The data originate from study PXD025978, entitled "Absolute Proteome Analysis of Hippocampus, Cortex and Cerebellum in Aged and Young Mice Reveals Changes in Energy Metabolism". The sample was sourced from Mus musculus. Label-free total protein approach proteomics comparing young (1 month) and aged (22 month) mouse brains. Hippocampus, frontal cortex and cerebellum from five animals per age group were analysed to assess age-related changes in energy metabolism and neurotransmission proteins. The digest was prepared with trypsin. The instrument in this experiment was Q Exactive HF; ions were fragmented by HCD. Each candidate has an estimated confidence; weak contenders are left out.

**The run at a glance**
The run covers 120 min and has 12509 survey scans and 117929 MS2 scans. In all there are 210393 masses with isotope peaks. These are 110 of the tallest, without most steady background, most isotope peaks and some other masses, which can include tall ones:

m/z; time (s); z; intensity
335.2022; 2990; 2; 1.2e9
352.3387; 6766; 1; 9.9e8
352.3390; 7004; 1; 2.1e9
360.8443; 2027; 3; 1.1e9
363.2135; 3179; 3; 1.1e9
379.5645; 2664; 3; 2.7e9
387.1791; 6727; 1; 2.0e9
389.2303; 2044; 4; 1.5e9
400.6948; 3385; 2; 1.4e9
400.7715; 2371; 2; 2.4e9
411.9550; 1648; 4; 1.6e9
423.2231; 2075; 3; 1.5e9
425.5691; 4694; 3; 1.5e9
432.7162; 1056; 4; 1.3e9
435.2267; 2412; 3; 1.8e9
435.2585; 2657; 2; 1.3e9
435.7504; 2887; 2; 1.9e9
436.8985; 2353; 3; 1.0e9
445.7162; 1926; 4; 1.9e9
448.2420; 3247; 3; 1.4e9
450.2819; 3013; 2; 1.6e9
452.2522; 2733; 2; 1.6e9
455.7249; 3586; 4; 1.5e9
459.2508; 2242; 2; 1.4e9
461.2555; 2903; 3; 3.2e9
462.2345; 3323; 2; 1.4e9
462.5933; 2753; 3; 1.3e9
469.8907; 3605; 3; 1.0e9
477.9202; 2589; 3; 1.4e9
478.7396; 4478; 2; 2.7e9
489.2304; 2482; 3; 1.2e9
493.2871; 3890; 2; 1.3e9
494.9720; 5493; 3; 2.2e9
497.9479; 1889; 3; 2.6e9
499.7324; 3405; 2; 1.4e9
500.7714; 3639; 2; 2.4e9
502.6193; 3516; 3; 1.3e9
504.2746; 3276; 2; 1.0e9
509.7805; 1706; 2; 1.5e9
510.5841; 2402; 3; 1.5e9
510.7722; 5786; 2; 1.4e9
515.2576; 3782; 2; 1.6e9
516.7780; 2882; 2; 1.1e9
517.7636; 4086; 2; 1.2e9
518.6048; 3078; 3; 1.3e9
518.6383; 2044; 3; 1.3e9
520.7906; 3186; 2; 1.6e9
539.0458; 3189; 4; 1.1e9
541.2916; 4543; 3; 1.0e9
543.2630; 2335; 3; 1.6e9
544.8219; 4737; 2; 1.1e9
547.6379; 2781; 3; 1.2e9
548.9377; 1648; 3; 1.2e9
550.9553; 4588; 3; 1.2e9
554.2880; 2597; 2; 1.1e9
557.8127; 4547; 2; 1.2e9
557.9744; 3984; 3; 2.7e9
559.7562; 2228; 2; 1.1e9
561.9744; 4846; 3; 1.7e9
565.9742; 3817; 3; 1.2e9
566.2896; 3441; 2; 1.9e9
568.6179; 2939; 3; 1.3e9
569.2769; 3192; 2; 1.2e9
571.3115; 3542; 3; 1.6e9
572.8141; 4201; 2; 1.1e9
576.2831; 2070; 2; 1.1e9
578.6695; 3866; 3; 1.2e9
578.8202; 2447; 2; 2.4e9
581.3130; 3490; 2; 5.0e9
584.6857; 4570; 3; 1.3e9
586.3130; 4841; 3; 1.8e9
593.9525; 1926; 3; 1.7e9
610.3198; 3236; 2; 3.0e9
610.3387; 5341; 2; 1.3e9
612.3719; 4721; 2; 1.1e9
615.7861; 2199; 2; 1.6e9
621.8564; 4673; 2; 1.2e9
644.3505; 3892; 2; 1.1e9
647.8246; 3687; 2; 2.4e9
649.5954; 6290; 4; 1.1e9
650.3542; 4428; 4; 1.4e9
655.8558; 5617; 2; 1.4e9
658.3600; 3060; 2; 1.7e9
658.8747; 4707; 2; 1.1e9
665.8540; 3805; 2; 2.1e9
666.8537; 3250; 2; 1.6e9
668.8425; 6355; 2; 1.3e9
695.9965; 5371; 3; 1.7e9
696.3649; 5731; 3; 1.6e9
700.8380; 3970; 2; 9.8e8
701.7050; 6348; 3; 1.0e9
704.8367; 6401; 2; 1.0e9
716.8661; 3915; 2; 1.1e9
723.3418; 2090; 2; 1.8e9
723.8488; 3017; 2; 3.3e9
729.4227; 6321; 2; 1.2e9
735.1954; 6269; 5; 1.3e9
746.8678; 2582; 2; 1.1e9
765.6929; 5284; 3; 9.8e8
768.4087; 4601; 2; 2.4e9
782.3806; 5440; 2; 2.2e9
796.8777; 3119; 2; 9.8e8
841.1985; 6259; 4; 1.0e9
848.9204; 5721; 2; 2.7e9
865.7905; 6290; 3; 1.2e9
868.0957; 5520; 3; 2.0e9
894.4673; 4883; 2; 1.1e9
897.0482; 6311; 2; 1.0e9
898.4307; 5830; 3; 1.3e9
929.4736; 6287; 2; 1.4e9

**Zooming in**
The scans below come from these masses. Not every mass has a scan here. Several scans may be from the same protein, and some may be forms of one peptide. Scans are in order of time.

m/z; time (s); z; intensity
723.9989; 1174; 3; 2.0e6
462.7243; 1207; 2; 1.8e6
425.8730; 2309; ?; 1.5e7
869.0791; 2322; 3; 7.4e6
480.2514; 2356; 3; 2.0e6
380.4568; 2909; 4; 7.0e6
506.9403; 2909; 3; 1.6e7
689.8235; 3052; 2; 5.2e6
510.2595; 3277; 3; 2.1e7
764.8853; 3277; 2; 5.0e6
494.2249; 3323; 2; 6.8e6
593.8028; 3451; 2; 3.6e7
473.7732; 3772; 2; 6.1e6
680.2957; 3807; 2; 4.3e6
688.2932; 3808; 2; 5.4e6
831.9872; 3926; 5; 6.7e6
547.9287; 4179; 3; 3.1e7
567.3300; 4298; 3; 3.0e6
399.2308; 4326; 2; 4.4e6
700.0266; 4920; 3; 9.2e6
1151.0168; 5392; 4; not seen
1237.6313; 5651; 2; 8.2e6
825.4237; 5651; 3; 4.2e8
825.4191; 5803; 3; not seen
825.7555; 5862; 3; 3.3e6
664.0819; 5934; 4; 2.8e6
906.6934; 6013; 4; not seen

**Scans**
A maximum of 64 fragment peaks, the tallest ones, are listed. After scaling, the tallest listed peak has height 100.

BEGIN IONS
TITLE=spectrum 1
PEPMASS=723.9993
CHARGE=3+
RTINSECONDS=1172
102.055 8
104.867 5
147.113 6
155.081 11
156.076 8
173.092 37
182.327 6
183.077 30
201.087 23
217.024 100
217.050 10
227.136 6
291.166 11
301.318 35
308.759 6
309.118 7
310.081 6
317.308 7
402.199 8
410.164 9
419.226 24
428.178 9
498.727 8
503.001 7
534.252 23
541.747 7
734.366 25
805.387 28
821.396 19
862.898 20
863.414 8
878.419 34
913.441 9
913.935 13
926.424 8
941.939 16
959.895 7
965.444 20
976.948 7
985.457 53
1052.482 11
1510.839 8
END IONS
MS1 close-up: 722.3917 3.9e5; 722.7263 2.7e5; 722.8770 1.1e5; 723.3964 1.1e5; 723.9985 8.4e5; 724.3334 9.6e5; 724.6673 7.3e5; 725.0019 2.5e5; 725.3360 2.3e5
Annotation: 102.055: a1 | 147.113: y1 | 173.092: a2 | 183.077: b2-H2O | 201.087: b2 | 291.166: y3 | 402.199: y4-NH3 | 419.226: y4 | 428.178: b5-H2O | 534.252: y5 | 734.366: y7 | 805.387: y16^2 | 821.396: y8 | 862.898: y17^2 | 878.419: y9 | 913.441: y18^2 | 913.935: y18^2+i | 926.424: b9-H2O | 941.939: y19^2 | 965.444: y10 | 976.948: y20-NH3^2 | 985.457: y20^2 | 1052.482: y11
Sequence: EASGTDVRQSSSSGSSIDQGSK
Assignment confidence: near certain, 99%
Also possible: none
Source protein: Spartin (Spart, Q8R1X6)

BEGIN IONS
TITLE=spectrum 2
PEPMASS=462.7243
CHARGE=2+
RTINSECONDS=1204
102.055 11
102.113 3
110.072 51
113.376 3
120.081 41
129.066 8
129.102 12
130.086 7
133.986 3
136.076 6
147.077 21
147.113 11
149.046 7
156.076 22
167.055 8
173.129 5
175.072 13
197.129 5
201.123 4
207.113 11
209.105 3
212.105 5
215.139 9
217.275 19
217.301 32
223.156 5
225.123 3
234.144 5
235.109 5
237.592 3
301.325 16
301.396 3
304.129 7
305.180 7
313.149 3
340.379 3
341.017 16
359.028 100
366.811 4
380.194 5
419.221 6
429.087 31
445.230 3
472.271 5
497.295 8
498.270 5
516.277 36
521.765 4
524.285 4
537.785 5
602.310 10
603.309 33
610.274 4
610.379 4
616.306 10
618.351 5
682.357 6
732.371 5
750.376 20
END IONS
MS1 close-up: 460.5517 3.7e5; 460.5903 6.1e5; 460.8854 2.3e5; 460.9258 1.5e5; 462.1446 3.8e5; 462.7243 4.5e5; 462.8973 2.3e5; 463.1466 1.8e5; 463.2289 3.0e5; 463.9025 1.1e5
Annotation: 120.081: F immonium | 129.102: y1-H2O | 130.086: y1-NH3 | 147.077: a2 | 147.113: y1 | 175.072: b2 | 304.129: b3-H2O | 305.180: y3 | 313.149: int(PNT) | 419.221: y4 | 498.270: y5-H2O | 516.277: y5 | 603.309: y6 | 732.371: y7-H2O | 750.376: y7
Sequence: SSFSPNTGK
Assignment confidence: near certain, 99%
Also possible: none
Source protein: Non-selective voltage-gated ion channel VDAC1 (Vdac1, Q60932)

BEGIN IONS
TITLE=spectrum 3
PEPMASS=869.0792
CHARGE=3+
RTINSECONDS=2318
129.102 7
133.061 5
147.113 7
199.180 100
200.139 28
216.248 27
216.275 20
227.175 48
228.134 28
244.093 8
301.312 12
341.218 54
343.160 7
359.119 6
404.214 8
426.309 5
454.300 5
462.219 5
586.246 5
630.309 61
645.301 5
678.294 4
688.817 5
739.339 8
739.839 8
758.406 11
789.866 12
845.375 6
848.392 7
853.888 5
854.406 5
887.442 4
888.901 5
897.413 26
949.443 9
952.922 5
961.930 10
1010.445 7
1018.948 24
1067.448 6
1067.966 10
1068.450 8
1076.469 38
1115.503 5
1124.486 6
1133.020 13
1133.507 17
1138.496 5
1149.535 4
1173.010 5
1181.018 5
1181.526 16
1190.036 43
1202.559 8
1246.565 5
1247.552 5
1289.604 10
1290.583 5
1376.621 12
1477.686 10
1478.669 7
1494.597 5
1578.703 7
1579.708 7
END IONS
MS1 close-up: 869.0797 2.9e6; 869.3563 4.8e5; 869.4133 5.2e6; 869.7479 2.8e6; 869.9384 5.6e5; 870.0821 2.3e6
Annotation: 129.102: y1-H2O | 147.113: y1 | 199.180: a2 | 200.139: int(IN-CO) | 227.175: b2 | 228.134: int(IN) | 244.093: int(NE) | 341.218: b3 | 343.160: int(NLD) | 359.119: int(DNE) | 404.214: y3 | 426.309: a4 | 454.300: b4 | 630.309: y5 | 645.301: y11^2 | 688.817: y12^2 | 739.339: y13^2 | 739.839: y13^2+i | 758.406: y6 | 789.866: y14^2 | 845.375: y15-NH3^2 | 853.888: y15^2 | 887.442: y7 | 888.901: y16-NH3^2 | 897.413: y16^2 | 952.922: y17-H2O^2 | 961.930: y17^2 | 1010.445: y18-NH3^2 | 1018.948: y18^2 | 1067.448: y19-H2O^2 | 1067.966: y19-NH3^2 | 1076.469: y19^2 | 1124.486: y20-NH3^2 | 1133.020: y20^2 | 1181.018: y21-H2O^2 | 1181.526: y21-NH3^2 | 1190.036: y21^2 | 1202.559: y10 | 1246.565: y22^2 | 1289.604: y11 | 1376.621: y12 | 1477.686: y13 | 1578.703: y14 | 1579.708: y14+i
Sequence: IINLDNESQTTSSSNNEKPEQEK
Assignment confidence: near certain, 99%
Also possible: none
Source protein: WD repeat-containing protein 48 (Wdr48, Q8BH57)

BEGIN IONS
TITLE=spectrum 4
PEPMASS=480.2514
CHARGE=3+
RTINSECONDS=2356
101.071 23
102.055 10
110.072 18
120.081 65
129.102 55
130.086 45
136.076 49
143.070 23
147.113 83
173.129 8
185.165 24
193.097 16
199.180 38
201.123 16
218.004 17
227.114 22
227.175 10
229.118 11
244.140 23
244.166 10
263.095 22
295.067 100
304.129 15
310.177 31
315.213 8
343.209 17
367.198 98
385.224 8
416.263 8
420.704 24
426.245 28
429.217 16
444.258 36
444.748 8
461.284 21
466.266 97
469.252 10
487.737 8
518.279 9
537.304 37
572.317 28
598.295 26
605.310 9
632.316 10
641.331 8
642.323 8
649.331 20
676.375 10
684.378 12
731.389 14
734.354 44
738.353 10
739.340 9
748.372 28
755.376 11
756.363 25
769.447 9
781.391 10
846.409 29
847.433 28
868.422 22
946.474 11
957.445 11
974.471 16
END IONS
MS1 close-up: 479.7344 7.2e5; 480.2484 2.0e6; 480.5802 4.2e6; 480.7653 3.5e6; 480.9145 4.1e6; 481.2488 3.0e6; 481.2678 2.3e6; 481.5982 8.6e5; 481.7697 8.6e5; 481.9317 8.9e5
Annotation: 101.071: Q immonium | 120.081: F immonium | 129.102: y1-H2O | 130.086: y1-NH3 | 136.076: Y immonium | 147.113: y1 | 173.129: int(VT-CO) | 201.123: int(VT) | 227.114: b2-NH3 | 244.140: b2 | 310.177: y2 | 315.213: a3 | 343.209: b3 | 367.198: y3 | 416.263: a4 | 426.245: b4-H2O | 444.258: b4 | 466.266: y4 | 537.304: y5 | 572.317: b5 | 641.331: b6 | 684.378: y6 | 738.353: b7-NH3 | 755.376: b7 | 781.391: y7-NH3
Sequence: SRVTQS(-h2o)NFAVGYK
Assignment confidence: very likely, 85%
Also possible: none
Source protein: Non-selective voltage-gated ion channel VDAC1 (Vdac1, Q60932)

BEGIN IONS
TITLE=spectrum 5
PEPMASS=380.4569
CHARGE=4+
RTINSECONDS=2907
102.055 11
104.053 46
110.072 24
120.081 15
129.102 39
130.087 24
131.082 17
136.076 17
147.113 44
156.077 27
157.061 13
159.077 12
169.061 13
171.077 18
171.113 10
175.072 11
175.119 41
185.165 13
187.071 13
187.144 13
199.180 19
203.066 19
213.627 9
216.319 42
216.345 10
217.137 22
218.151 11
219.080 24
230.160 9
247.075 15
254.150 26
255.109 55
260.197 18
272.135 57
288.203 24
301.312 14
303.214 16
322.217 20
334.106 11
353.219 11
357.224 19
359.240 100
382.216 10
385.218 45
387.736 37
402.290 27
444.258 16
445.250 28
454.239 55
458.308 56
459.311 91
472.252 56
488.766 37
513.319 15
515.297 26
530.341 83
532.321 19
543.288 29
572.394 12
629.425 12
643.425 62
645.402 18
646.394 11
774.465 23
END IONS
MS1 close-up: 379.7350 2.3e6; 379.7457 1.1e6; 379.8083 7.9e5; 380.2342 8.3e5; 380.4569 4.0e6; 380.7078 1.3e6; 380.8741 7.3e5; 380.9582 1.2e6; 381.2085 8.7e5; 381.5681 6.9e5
Annotation: 104.053: M immonium | 129.102: y1-H2O | 130.087: y1-NH3 | 131.082: int(SA-CO) | 147.113: y1 | 159.077: int(SA) | 175.072: int(SD-CO) | 203.066: int(SD) | 219.080: int(DM-CO) | 247.075: int(DM) | 255.109: b2-NH3 | 272.135: b2 | 303.214: y2 | 322.217: y5^2 | 334.106: int(SDM) | 357.224: a3 | 385.218: b3 | 387.736: y6^2 | 444.258: a4 | 445.250: y7^2 | 454.239: b4-H2O | 472.252: b4 | 488.766: y8^2 | 513.319: y4-NH3 | 515.297: a5 | 530.341: y4 | 543.288: b5 | 643.425: y5 | 774.465: y6
Sequence: DRLSASDMLQVRK
Assignment confidence: near certain, 99%
Also possible: none
Source protein: WD repeat-containing protein 48 (Wdr48, Q8BH57)

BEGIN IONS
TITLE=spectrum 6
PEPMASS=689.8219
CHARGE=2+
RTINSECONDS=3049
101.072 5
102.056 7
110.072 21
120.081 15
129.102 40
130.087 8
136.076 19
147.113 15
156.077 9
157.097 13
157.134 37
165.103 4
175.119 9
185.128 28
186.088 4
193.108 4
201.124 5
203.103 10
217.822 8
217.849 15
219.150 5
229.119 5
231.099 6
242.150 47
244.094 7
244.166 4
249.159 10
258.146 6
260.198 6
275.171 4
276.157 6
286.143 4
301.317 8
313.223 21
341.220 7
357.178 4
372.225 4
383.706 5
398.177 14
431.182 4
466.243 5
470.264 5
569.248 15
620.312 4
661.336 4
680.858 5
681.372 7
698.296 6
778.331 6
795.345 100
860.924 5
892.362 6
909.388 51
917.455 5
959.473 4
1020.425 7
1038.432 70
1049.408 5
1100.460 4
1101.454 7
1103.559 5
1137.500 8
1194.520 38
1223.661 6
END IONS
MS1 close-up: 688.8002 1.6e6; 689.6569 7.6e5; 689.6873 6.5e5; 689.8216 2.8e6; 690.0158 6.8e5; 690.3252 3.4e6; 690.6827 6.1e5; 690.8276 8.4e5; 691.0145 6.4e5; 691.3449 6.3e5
Annotation: 101.072: Q immonium | 102.056: E immonium | 129.102: int(GV-CO) | 136.076: Y immonium | 157.097: int(GV) | 157.134: a2 | 175.119: y1 | 185.128: b2 | 201.124: int(VE-CO) | 229.119: int(VE) | 242.150: b3 | 244.094: int(EN) | 313.223: a4 | 341.220: b4 | 398.177: y6^2 | 466.243: y3 | 470.264: b5 | 569.248: y4 | 698.296: y5 | 795.345: y6 | 892.362: y7-NH3 | 909.388: y7 | 1020.425: y8-H2O | 1038.432: y8 | 1137.500: y9 | 1194.520: y10
Sequence: ALGVENPECYQR
Assignment confidence: near certain, 99%
Also possible: none
Source protein: Major facilitator superfamily domain-containing protein 4A (Mfsd4a, Q6PDC8)

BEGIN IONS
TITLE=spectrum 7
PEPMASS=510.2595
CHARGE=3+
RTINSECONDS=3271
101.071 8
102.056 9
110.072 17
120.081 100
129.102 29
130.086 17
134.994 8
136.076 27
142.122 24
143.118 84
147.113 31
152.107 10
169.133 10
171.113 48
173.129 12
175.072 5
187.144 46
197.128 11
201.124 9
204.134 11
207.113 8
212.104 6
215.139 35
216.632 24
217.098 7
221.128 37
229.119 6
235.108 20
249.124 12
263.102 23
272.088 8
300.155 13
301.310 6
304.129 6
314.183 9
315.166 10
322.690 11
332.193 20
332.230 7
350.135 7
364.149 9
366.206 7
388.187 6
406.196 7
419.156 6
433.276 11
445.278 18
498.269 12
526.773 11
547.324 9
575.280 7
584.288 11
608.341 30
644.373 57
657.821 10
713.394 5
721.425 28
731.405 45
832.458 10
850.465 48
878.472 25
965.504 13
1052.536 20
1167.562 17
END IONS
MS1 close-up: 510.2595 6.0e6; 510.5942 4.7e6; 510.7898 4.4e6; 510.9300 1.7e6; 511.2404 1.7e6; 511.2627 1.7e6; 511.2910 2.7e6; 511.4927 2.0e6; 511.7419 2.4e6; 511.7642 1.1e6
Annotation: 120.081: F immonium | 129.102: y1-H2O | 130.086: y1-NH3 | 147.113: y1 | 175.072: int(SS) | 187.144: a2 | 197.128: b2-H2O | 207.113: int(SF-CO) | 212.104: int(PN) | 215.139: b2 | 217.098: int(SF-H2O) | 221.128: int(TF-CO) | 235.108: int(SF) | 249.124: int(TF) | 263.102: int(FD) | 322.690: y6^2 | 332.230: y3 | 350.135: int(FDS) | 364.149: int(TFD) | 366.206: y7^2 | 433.276: y4 | 498.269: int(PNTGK) | 526.773: y10^2 | 547.324: y5 | 575.280: y11-H2O^2 | 584.288: y11^2 | 644.373: y6 | 657.821: y12^2 | 713.394: y7-H2O | 731.405: y7 | 878.472: y8 | 965.504: y9 | 1052.536: y10 | 1167.562: y11
Sequence: LTFDSSFSPNTGKK
Assignment confidence: near certain, 99%
Also possible: none
Source protein: Non-selective voltage-gated ion channel VDAC1 (Vdac1, Q60932)
Apparently also in the isolation window: AVELYIQGK, charge 2, m/z 510.79; its peaks: 171.113: b2 | 204.134: y2 | 300.155: b3 | 332.193: y3 | 445.278: y4 | 608.341: y5 | 721.425: y6 | 850.465: y7

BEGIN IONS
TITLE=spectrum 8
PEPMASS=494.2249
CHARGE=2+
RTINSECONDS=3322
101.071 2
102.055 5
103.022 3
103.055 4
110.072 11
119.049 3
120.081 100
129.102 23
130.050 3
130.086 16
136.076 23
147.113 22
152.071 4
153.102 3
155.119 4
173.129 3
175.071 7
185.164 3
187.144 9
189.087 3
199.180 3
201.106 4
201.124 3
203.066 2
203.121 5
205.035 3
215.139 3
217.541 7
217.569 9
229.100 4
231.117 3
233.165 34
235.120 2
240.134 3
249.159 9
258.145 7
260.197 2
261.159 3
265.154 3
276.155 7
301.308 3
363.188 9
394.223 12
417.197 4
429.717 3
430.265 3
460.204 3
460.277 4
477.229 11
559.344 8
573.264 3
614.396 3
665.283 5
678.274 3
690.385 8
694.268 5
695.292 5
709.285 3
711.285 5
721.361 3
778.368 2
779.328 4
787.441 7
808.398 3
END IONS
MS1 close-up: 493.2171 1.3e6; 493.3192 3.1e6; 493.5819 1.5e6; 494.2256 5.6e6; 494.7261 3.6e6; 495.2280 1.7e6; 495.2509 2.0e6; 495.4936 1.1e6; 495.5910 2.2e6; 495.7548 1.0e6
Annotation: none
Sequence: unknown

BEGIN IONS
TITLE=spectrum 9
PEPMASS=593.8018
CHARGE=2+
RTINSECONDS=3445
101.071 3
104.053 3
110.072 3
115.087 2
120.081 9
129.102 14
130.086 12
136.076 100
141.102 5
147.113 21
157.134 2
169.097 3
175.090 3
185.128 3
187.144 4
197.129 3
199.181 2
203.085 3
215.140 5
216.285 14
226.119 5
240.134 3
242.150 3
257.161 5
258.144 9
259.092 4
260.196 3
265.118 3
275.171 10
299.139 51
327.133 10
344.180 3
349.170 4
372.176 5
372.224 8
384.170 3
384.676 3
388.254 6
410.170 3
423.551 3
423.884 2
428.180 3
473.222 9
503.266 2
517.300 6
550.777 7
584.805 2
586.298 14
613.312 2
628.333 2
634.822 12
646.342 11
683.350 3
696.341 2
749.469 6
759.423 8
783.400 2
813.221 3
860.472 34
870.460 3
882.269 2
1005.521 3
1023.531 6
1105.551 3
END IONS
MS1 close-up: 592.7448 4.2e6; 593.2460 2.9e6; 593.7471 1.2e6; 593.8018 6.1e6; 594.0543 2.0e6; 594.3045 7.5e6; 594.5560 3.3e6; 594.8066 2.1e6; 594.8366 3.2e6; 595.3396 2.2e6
Annotation: 101.071: Q immonium | 129.102: y1-H2O | 130.086: y1-NH3 | 136.076: Y immonium | 147.113: y1 | 187.144: int(TL-CO) | 197.129: int(TL-H2O) | 215.140: int(TL) | 242.150: int(IQ) | 257.161: y2-H2O | 258.144: y2-NH3 | 259.092: int(EE) | 265.118: int(YT) | 275.171: y2 | 299.139: a2 | 327.133: b2 | 344.180: int(TLE) | 372.176: int(LEE) | 388.254: y3 | 410.170: b3-H2O | 428.180: b3 | 473.222: int(TLEE) | 503.266: y8-H2O^2 | 517.300: y4 | 628.333: y5-H2O | 646.342: y5 | 759.423: y6 | 860.472: y7 | 1005.521: y8-H2O | 1023.531: y8
Sequence: YYTLEEIQK
Assignment confidence: near certain, 99%
Also possible: none
Source protein: Cytochrome b5 (Cyb5a, P56395)

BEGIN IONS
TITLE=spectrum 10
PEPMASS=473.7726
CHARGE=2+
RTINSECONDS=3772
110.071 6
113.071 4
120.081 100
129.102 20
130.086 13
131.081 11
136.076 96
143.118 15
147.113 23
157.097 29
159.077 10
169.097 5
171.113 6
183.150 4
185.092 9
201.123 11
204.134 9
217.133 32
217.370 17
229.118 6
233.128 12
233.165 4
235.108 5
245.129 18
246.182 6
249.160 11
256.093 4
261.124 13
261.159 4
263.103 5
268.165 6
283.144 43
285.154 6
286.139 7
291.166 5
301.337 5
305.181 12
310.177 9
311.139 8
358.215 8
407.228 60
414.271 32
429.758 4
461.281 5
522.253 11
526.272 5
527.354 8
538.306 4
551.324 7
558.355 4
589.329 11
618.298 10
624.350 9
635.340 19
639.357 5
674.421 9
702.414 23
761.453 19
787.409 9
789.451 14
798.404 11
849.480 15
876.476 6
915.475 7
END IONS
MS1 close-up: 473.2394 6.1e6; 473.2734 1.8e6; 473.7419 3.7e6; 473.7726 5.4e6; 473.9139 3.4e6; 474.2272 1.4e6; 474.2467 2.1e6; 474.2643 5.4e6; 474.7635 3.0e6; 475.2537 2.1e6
Annotation: none
Sequence: none found

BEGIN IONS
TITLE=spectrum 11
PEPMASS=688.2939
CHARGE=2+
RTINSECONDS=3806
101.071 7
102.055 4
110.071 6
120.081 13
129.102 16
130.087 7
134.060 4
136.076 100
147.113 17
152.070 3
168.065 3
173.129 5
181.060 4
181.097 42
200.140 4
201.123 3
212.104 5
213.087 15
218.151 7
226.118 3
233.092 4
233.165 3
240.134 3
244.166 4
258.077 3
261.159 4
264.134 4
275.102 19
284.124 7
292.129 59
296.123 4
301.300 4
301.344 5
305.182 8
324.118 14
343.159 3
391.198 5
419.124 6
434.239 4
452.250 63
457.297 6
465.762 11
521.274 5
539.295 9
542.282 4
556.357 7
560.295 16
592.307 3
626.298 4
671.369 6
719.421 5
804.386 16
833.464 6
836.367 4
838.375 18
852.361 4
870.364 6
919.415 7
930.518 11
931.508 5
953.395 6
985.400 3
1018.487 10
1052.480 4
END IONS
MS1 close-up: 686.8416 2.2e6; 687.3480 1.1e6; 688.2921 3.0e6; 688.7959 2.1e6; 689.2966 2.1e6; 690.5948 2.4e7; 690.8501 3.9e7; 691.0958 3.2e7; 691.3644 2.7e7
Annotation: 101.071: Q immonium | 120.081: F immonium | 129.102: y1-H2O | 130.087: y1-NH3 | 136.076: Y immonium | 147.113: y1 | 200.140: y2-H2O | 201.123: y2-NH3 | 213.087: int(DP) | 218.151: y2 | 264.134: a2 | 275.102: b2-NH3 | 284.124: int(PDA) | 292.129: b2 | 305.182: y3 | 343.159: int(QVD) | 391.198: b3 | 419.124: int(PDAC(diox)) | 434.239: y4-H2O | 452.250: y4 | 852.361: y8-H2O | 870.364: y8 | 985.400: y9
Sequence: YQVDPDAC(diox)FSAK
Assignment confidence: toss-up, 45%
Also possible: none
Source protein: Non-selective voltage-gated ion channel VDAC1 (Vdac1, Q60932), if the peptide is right

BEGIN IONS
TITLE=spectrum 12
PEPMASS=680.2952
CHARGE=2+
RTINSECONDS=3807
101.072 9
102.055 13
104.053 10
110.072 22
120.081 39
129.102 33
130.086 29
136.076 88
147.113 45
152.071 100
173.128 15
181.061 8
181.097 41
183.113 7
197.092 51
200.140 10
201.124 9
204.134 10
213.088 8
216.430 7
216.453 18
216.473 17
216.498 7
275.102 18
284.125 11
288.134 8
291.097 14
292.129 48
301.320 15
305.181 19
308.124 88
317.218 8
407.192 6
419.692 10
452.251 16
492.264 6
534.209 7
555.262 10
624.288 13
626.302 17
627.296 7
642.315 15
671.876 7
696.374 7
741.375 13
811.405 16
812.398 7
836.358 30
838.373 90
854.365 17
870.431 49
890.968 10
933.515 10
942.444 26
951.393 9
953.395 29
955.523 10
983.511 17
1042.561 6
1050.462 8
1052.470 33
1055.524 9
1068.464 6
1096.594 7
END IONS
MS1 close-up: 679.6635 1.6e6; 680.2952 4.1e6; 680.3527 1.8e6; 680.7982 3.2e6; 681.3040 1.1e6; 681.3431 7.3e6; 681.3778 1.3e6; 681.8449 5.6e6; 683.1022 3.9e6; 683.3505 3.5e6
Annotation: none
Sequence: unidentified

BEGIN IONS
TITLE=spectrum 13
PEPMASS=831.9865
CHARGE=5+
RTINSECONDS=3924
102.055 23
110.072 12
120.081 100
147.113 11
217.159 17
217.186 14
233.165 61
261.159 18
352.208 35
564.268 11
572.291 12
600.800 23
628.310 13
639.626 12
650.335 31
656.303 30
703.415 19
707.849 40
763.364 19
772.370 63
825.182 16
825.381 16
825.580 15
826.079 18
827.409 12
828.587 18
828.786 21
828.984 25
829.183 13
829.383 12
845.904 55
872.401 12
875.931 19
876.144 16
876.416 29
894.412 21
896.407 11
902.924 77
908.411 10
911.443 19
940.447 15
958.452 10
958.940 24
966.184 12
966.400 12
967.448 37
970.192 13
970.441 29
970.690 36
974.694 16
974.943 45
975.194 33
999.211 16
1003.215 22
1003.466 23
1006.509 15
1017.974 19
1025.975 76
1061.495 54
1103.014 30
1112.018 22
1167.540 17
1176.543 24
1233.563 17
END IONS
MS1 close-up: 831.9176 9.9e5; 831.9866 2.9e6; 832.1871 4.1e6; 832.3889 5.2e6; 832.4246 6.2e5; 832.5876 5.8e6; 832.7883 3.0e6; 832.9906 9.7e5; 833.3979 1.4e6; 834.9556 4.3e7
Annotation: 102.055: E immonium | 110.072: H immonium | 120.081: F immonium | 147.113: y1 | 233.165: a2 | 261.159: b2 | 352.208: y6^2 | 564.268: y15^3 | 572.291: y10^2 | 600.800: y11^2 | 628.310: a5 | 650.335: y12^2 | 656.303: b5 | 703.415: y6 | 707.849: y13^2 | 763.364: y14-H2O^2 | 772.370: y14^2 | 828.587: parent-NH3^5 | 828.786: parent-NH3^5+i | 828.984: parent-NH3^5+2i | 829.183: parent-NH3^5+3i | 845.904: y15^2 | 875.931: b15^2 | 894.412: y16-NH3^2 | 902.924: y16^2 | 911.443: b16^2 | 958.452: y17-H2O^2 | 958.940: y17-NH3^2 | 967.448: y17^2 | 1006.509: y9 | 1017.974: y18^2 | 1025.975: b19^2 | 1061.495: b20^2 | 1103.014: b21-H2O^2 | 1112.018: b21^2 | 1167.540: y33^3 | 1176.543: b22^2 | 1233.563: b23^2
Sequence: FLEEHPGGEEVLREQAGGDATENFEDVGHSTDARELSK
Assignment confidence: very likely, 90%
Also possible: none
Source protein: Cytochrome b5 (Cyb5a, P56395)

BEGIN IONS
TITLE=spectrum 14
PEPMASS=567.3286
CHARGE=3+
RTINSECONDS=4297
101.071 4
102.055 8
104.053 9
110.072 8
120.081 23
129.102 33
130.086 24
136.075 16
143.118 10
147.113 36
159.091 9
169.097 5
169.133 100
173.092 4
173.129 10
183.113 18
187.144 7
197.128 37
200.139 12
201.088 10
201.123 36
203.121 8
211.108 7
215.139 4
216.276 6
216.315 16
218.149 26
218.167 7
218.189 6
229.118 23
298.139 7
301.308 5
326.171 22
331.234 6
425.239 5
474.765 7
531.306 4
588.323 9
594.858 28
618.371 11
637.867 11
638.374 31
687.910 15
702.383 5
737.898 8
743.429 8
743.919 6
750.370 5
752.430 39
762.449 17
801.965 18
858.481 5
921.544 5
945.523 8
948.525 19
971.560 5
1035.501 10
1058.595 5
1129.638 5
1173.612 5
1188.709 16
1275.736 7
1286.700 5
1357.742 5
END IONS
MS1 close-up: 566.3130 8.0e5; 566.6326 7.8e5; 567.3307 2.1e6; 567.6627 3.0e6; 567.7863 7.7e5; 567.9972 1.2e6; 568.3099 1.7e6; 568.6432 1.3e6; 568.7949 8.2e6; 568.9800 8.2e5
Annotation: 102.055: E immonium | 129.102: y1-H2O | 130.086: y1-NH3 | 136.075: Y immonium | 147.113: y1 | 169.097: int(PA) | 169.133: a2 | 197.128: b2 | 200.139: y2-H2O | 201.123: y2-NH3 | 211.108: int(VE-H2O) | 218.149: y2 | 229.118: int(VE) | 326.171: b3 | 331.234: y3 | 425.239: b4 | 594.858: y11^2 | 638.374: y12^2 | 687.910: y13^2 | 743.429: y14-H2O^2 | 743.919: y14-NH3^2 | 752.430: y14^2 | 801.965: y15^2 | 921.544: y8 | 1188.709: y11 | 1275.736: y12
Sequence: PVEVSPAVTRGLYIAK
Assignment confidence: near certain, 99%
Also possible: none
Source protein: Spartin (Spart, Q8R1X6)

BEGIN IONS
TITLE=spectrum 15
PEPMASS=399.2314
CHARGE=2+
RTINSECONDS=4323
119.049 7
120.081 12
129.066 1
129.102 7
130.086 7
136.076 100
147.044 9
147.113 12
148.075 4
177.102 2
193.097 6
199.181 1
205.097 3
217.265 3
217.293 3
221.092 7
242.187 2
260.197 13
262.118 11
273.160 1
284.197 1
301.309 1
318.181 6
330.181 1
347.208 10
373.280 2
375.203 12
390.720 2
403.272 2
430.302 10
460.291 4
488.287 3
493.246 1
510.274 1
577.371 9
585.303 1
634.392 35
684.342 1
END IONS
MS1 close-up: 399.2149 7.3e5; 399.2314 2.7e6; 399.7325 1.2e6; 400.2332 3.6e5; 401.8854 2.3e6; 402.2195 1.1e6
Annotation: 120.081: F immonium | 129.102: y1-H2O | 130.086: y1-NH3 | 136.076: Y immonium | 147.113: y1 | 177.102: int(GF-CO) | 193.097: a2 | 205.097: int(GF) | 221.092: b2 | 242.187: y2-H2O | 260.197: y2 | 262.118: int(GFG) | 284.197: int(GLI) | 318.181: int(FGL) | 373.280: y3 | 375.203: int(GFGL) | 390.720: parent-NH3^2 | 430.302: y4 | 577.371: y5 | 634.392: y6
Sequence: YGFGLIK
Assignment confidence: near certain, 99%
Also possible: none
Source protein: Non-selective voltage-gated ion channel VDAC1 (Vdac1, Q60932)

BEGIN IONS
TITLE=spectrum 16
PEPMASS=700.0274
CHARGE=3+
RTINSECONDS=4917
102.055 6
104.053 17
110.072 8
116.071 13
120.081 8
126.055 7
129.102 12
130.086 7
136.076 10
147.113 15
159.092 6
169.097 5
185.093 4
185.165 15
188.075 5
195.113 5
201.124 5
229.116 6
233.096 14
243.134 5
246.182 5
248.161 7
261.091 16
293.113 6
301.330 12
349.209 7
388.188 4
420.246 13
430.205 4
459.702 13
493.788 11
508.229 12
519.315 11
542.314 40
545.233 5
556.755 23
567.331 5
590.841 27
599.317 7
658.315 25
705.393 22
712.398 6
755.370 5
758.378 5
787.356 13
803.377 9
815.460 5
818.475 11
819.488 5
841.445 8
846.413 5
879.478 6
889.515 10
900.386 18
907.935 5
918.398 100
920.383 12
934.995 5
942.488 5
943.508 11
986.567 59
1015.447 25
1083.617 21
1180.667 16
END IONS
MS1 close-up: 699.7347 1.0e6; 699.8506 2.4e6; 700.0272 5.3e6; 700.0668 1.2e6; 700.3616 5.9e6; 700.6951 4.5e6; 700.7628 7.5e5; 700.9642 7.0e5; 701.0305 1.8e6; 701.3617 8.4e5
Annotation: 102.055: E immonium | 104.053: M immonium | 116.071: y2-NH3^2 | 129.102: y1-H2O | 130.086: y1-NH3 | 147.113: y1 | 159.092: W immonium | 169.097: int(PA) | 195.113: int(PP) | 233.096: a2 | 243.134: int(EL) | 248.161: y2 | 261.091: b2 | 349.209: y3 | 420.246: y4 | 430.205: int(DRSA) | 459.702: b8^2 | 493.788: y9^2 | 508.229: b9^2 | 519.315: y5 | 542.314: y10^2 | 556.755: b10^2 | 567.331: int(PAIWV) | 590.841: y11^2 | 705.393: y6 | 803.377: b7 | 818.475: y7 | 889.515: y8 | 900.386: b8-H2O | 918.398: b8 | 986.567: y9 | 1015.447: b9 | 1083.617: y10 | 1180.667: y11
Sequence: MELDRSADPPPAIWVATTK
Assignment confidence: near certain, 99%
Also possible: none
Source protein: WD repeat-containing protein 48 (Wdr48, Q8BH57)
Apparently also in the isolation window: LDNNTELSFFAK, charge 2, m/z 699.85; its peaks: 229.116: b2 | 599.317: y5 | 712.398: y6 | 841.445: y7 | 942.488: y8

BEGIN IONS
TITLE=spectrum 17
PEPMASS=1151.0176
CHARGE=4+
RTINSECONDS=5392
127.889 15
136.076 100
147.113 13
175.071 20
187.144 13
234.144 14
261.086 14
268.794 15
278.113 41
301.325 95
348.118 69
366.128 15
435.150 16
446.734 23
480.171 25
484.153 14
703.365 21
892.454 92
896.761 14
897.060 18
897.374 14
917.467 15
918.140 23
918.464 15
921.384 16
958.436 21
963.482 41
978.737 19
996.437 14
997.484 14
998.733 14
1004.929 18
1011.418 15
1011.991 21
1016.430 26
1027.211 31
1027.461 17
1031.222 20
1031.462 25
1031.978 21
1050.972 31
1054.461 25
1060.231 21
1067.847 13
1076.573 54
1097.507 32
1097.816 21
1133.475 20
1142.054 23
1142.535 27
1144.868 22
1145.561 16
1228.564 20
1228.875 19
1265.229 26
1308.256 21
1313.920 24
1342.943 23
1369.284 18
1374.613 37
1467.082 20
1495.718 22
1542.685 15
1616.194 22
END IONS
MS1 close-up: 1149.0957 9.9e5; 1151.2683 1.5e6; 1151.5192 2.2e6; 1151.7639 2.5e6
Annotation: none
Sequence: not identified

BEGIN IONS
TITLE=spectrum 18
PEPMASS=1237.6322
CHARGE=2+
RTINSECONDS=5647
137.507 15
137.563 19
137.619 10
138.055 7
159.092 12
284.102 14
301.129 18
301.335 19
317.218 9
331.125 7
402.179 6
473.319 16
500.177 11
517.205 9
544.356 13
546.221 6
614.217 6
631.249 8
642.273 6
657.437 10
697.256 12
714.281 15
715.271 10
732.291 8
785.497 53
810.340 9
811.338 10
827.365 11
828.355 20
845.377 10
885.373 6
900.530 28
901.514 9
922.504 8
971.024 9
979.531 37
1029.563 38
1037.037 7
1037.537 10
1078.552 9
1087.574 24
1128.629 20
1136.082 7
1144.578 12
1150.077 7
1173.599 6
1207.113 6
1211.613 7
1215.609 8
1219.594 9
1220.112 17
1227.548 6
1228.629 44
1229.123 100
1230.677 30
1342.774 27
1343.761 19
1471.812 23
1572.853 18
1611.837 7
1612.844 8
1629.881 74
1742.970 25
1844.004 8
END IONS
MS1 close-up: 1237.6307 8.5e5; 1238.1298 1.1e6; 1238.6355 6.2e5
Annotation: 159.092: W immonium | 284.102: b2-NH3 | 301.129: b2 | 317.218: y3 | 331.125: int(NTD) | 402.179: b3 | 473.319: y4 | 500.177: b4-NH3 | 517.205: b4 | 544.356: y5 | 614.217: b5-NH3 | 631.249: b5 | 657.437: y6 | 714.281: b6-H2O | 715.271: b6-NH3 | 732.291: b6 | 785.497: y7 | 827.365: b7-H2O | 828.355: b7-NH3 | 845.377: b7 | 885.373: b8-NH3 | 900.530: y8 | 922.504: y17^2 | 971.024: y18-NH3^2 | 979.531: y18^2 | 1029.563: y9 | 1037.037: y19^2 | 1037.537: y19^2+i | 1078.552: y20-H2O^2 | 1087.574: y20^2 | 1128.629: y10 | 1136.082: y21-NH3^2 | 1144.578: y21^2 | 1227.548: b11-H2O | 1228.629: parent-H2O^2 | 1229.123: parent-NH3^2 | 1342.774: y12 | 1471.812: y13 | 1572.853: y14 | 1612.844: y15-NH3 | 1629.881: y15 | 1742.970: y16 | 1844.004: y17
Sequence: WNTDNTLGTEITVEDQLARGLK
Assignment confidence: near certain, 99%
Also possible: none
Source protein: Non-selective voltage-gated ion channel VDAC1 (Vdac1, Q60932)

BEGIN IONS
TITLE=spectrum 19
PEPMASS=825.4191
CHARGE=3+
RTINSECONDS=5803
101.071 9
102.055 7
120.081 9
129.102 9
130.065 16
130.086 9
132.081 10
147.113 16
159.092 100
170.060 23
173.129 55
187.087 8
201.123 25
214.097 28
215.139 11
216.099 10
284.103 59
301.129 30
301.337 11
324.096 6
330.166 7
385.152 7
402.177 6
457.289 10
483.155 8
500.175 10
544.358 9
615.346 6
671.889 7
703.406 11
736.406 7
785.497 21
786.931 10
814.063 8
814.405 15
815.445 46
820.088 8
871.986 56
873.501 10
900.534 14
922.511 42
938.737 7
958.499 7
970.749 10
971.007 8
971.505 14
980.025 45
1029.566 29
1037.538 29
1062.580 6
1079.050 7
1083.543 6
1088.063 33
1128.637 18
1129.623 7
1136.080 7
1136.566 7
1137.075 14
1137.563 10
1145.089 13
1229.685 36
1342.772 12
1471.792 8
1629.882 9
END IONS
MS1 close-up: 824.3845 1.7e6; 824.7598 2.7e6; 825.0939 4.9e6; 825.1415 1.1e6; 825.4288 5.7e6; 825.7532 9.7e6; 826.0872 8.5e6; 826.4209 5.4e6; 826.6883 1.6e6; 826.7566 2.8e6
Same neutral mass as scan 18, in a different charge state, but 3 min later. The peaks in common include scan 18's y5, y7, y8, y9, y10, y12, y15 and y17^2.
Annotation: 101.071: Q immonium | 102.055: E immonium | 129.102: y1-H2O | 130.086: y1-NH3 | 147.113: y1 | 159.092: W immonium | 173.129: int(TV-CO) | 201.123: int(TV) | 215.139: int(TL) | 216.099: int(NT) | 284.103: b2-NH3 | 301.129: b2 | 330.166: int(TVE) | 385.152: b3-NH3 | 402.177: b3 | 500.175: b4-NH3 | 544.358: y5 | 615.346: y11^2 | 671.889: y12^2 | 736.406: y13^2 | 785.497: y7 | 786.931: y14^2 | 815.445: y15^2 | 871.986: y16^2 | 900.534: y8 | 922.511: y17^2 | 1029.566: y9 | 1079.050: y20-NH3^2 | 1128.637: y10 | 1136.080: y21-NH3^2 | 1229.685: y11 | 1342.772: y12 | 1629.882: y15
Sequence: WNTDNTLGTEITVEDQLARGLK
Assignment confidence: near certain, 98%
Also possible: none
Source protein: Non-selective voltage-gated ion channel VDAC1 (Vdac1, Q60932)

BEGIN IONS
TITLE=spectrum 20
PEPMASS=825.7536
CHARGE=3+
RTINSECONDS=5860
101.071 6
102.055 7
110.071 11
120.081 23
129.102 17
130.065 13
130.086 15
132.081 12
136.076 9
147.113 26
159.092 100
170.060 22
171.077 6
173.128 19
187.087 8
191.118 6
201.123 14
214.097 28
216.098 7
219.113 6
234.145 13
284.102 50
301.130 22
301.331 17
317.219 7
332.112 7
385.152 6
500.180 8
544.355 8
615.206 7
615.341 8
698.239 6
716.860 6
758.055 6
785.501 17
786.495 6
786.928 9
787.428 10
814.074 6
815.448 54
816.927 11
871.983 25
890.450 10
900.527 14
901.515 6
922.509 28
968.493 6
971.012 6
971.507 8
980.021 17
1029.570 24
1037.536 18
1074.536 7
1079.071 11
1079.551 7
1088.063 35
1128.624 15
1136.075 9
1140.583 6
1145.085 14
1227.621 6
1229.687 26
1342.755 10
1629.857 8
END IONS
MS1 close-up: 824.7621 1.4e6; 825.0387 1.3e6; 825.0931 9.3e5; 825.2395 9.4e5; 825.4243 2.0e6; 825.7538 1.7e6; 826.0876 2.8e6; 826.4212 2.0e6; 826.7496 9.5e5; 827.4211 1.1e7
Against scan 18, the neutral mass is about 0.99 Da heavier. Recurring here: that scan's y3, y5, y7, y8, y9, y10, y12 and y17^2. Shifted by that mass, divided by the ion's charge: scan 18's y18^2 to 980.021, y19^2 to 1037.536, y20^2 to 1088.063, y21^2 to 1145.085.
Annotation: 101.071: Q immonium | 102.055: E immonium | 129.102: y1-H2O | 130.086: y1-NH3 | 147.113: y1 | 159.092: W immonium | 173.128: int(TV-CO) | 201.123: int(TV) | 216.098: int(NT) | 284.102: b2-NH3 | 301.130: b2 | 317.219: y3 | 385.152: b3-NH3 | 500.180: b4-NH3 | 544.355: y5 | 615.206: b5-NH3 | 615.341: y11^2 | 785.501: y7 | 786.928: y14^2 | 787.428: y14^2+i | 815.448: y15^2 | 871.983: y16^2 | 900.527: y8 | 922.509: y17^2 | 971.012: y18-H2O^2 | 971.507: y18-NH3^2 | 980.021: y18^2 | 1029.570: y9 | 1037.536: y19^2 | 1079.551: y20-NH3^2 | 1088.063: y20^2 | 1128.624: y10 | 1136.075: y21-H2O^2 | 1145.085: y21^2 | 1229.687: y11 | 1342.755: y12
Sequence: WNTDN(deam)TLGTEITVEDQLARGLK
Assignment confidence: near certain, 99%
Also possible: none
Source protein: Non-selective voltage-gated ion channel VDAC1 (Vdac1, Q60932)

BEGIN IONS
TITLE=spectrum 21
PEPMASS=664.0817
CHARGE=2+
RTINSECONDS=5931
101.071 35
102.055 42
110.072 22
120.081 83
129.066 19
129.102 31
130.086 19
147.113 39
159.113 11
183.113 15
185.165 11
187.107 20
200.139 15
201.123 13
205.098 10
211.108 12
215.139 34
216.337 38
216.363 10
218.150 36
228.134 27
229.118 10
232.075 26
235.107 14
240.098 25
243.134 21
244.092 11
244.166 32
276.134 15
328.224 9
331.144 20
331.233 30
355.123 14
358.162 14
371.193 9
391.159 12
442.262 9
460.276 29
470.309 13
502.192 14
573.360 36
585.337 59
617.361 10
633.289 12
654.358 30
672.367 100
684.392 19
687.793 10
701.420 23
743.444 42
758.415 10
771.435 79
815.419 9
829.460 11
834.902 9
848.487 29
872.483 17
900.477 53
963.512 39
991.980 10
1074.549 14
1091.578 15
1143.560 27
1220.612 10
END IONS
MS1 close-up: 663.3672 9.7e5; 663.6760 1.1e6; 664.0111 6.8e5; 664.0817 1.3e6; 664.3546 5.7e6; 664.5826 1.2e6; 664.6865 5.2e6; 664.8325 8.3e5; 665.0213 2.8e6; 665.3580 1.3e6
Annotation: none
Sequence: no reliable match
Part of the spectrum fits: SRLLDSVEQDFQLEIAK, charge 3, m/z 664.35; its peaks: 147.113: y1 | 218.150: y2 | 331.233: y3 | 460.276: y4 | 470.309: b4 | 573.360: y5 | 585.337: b5 | 672.367: b6 | 701.420: y6 | 771.435: b7 | 848.487: y7 | 900.477: b8 | 963.512: y8 | 1091.578: y9 | 1143.560: b10 | 1220.612: y10

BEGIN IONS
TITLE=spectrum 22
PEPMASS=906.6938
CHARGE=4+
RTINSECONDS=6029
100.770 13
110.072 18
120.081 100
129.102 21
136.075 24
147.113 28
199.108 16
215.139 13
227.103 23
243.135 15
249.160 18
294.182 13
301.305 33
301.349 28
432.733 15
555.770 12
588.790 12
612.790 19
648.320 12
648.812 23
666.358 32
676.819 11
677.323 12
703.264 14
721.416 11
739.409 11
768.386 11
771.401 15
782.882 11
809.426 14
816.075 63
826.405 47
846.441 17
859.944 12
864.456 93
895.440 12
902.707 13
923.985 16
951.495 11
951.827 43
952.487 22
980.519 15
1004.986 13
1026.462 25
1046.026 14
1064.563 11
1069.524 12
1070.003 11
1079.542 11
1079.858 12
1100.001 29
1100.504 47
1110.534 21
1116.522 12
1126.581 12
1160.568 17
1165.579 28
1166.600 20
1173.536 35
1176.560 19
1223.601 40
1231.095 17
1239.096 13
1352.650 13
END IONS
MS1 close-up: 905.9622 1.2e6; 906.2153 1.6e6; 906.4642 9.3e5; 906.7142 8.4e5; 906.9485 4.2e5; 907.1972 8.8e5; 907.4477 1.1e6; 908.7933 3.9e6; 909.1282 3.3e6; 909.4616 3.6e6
Annotation: none
Sequence: no peptide assigned

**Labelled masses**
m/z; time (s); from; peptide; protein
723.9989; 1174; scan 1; EASGTDVRQSSSSGSSIDQGSK; Spart
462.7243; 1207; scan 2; SSFSPNTGK; Vdac1
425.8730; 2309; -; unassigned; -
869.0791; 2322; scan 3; IINLDNESQTTSSSNNEKPEQEK; Wdr48
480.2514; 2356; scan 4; SRVTQS(-h2o)NFAVGYK; Vdac1
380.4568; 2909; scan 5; DRLSASDMLQVRK; Wdr48
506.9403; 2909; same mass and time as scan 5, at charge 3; DRLSASDMLQVRK; Wdr48
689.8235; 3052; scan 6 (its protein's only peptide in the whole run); ALGVENPECYQR; Mfsd4a (rests on one peptide)
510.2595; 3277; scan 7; LTFDSSFSPNTGKK; Vdac1
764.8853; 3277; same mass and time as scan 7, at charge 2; LTFDSSFSPNTGKK; Vdac1
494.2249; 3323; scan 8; unassigned; -
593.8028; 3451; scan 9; YYTLEEIQK; Cyb5a
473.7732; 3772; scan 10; unassigned; -
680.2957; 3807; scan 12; unassigned; -
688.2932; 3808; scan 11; YQVDPDAC(diox)FSAK (only a guess); Vdac1, if the peptide is right
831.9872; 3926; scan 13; FLEEHPGGEEVLREQAGGDATENFEDVGHSTDARELSK; Cyb5a
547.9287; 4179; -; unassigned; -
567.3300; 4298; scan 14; PVEVSPAVTRGLYIAK; Spart
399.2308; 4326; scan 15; YGFGLIK; Vdac1
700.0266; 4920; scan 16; MELDRSADPPPAIWVATTK; Wdr48
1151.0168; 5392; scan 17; unassigned; -
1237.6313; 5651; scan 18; WNTDNTLGTEITVEDQLARGLK; Vdac1
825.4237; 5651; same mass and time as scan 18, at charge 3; WNTDNTLGTEITVEDQLARGLK; Vdac1
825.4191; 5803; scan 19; WNTDNTLGTEITVEDQLARGLK; Vdac1
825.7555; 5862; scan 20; WNTDN(deam)TLGTEITVEDQLARGLK; Vdac1
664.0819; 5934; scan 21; unassigned; -
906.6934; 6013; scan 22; unassigned; -

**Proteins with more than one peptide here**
- Scans 1 and 14: 2 peptides of Spartin (Spart, Q8R1X6). These scans cover residues 361-382 and 470-485 of its 671 residues.
- Scans 2, 4, 7, 15, 18, 19 and 20: 5 peptides of Non-selective voltage-gated ion channel VDAC1 (Vdac1, Q60932). These scans cover residues 35-41, 88-123 and 175-187 of its 296 residues. Scan 11 may belong here too.
- Scans 3, 5 and 16: 3 peptides of WD repeat-containing protein 48 (Wdr48, Q8BH57). These scans cover residues 300-318, 583-595 and 604-626 of its 676 residues.
- Scans 9 and 13: 2 peptides of Cytochrome b5 (Cyb5a, P56395). These scans cover residues 11-19 and 40-77 of its 134 residues.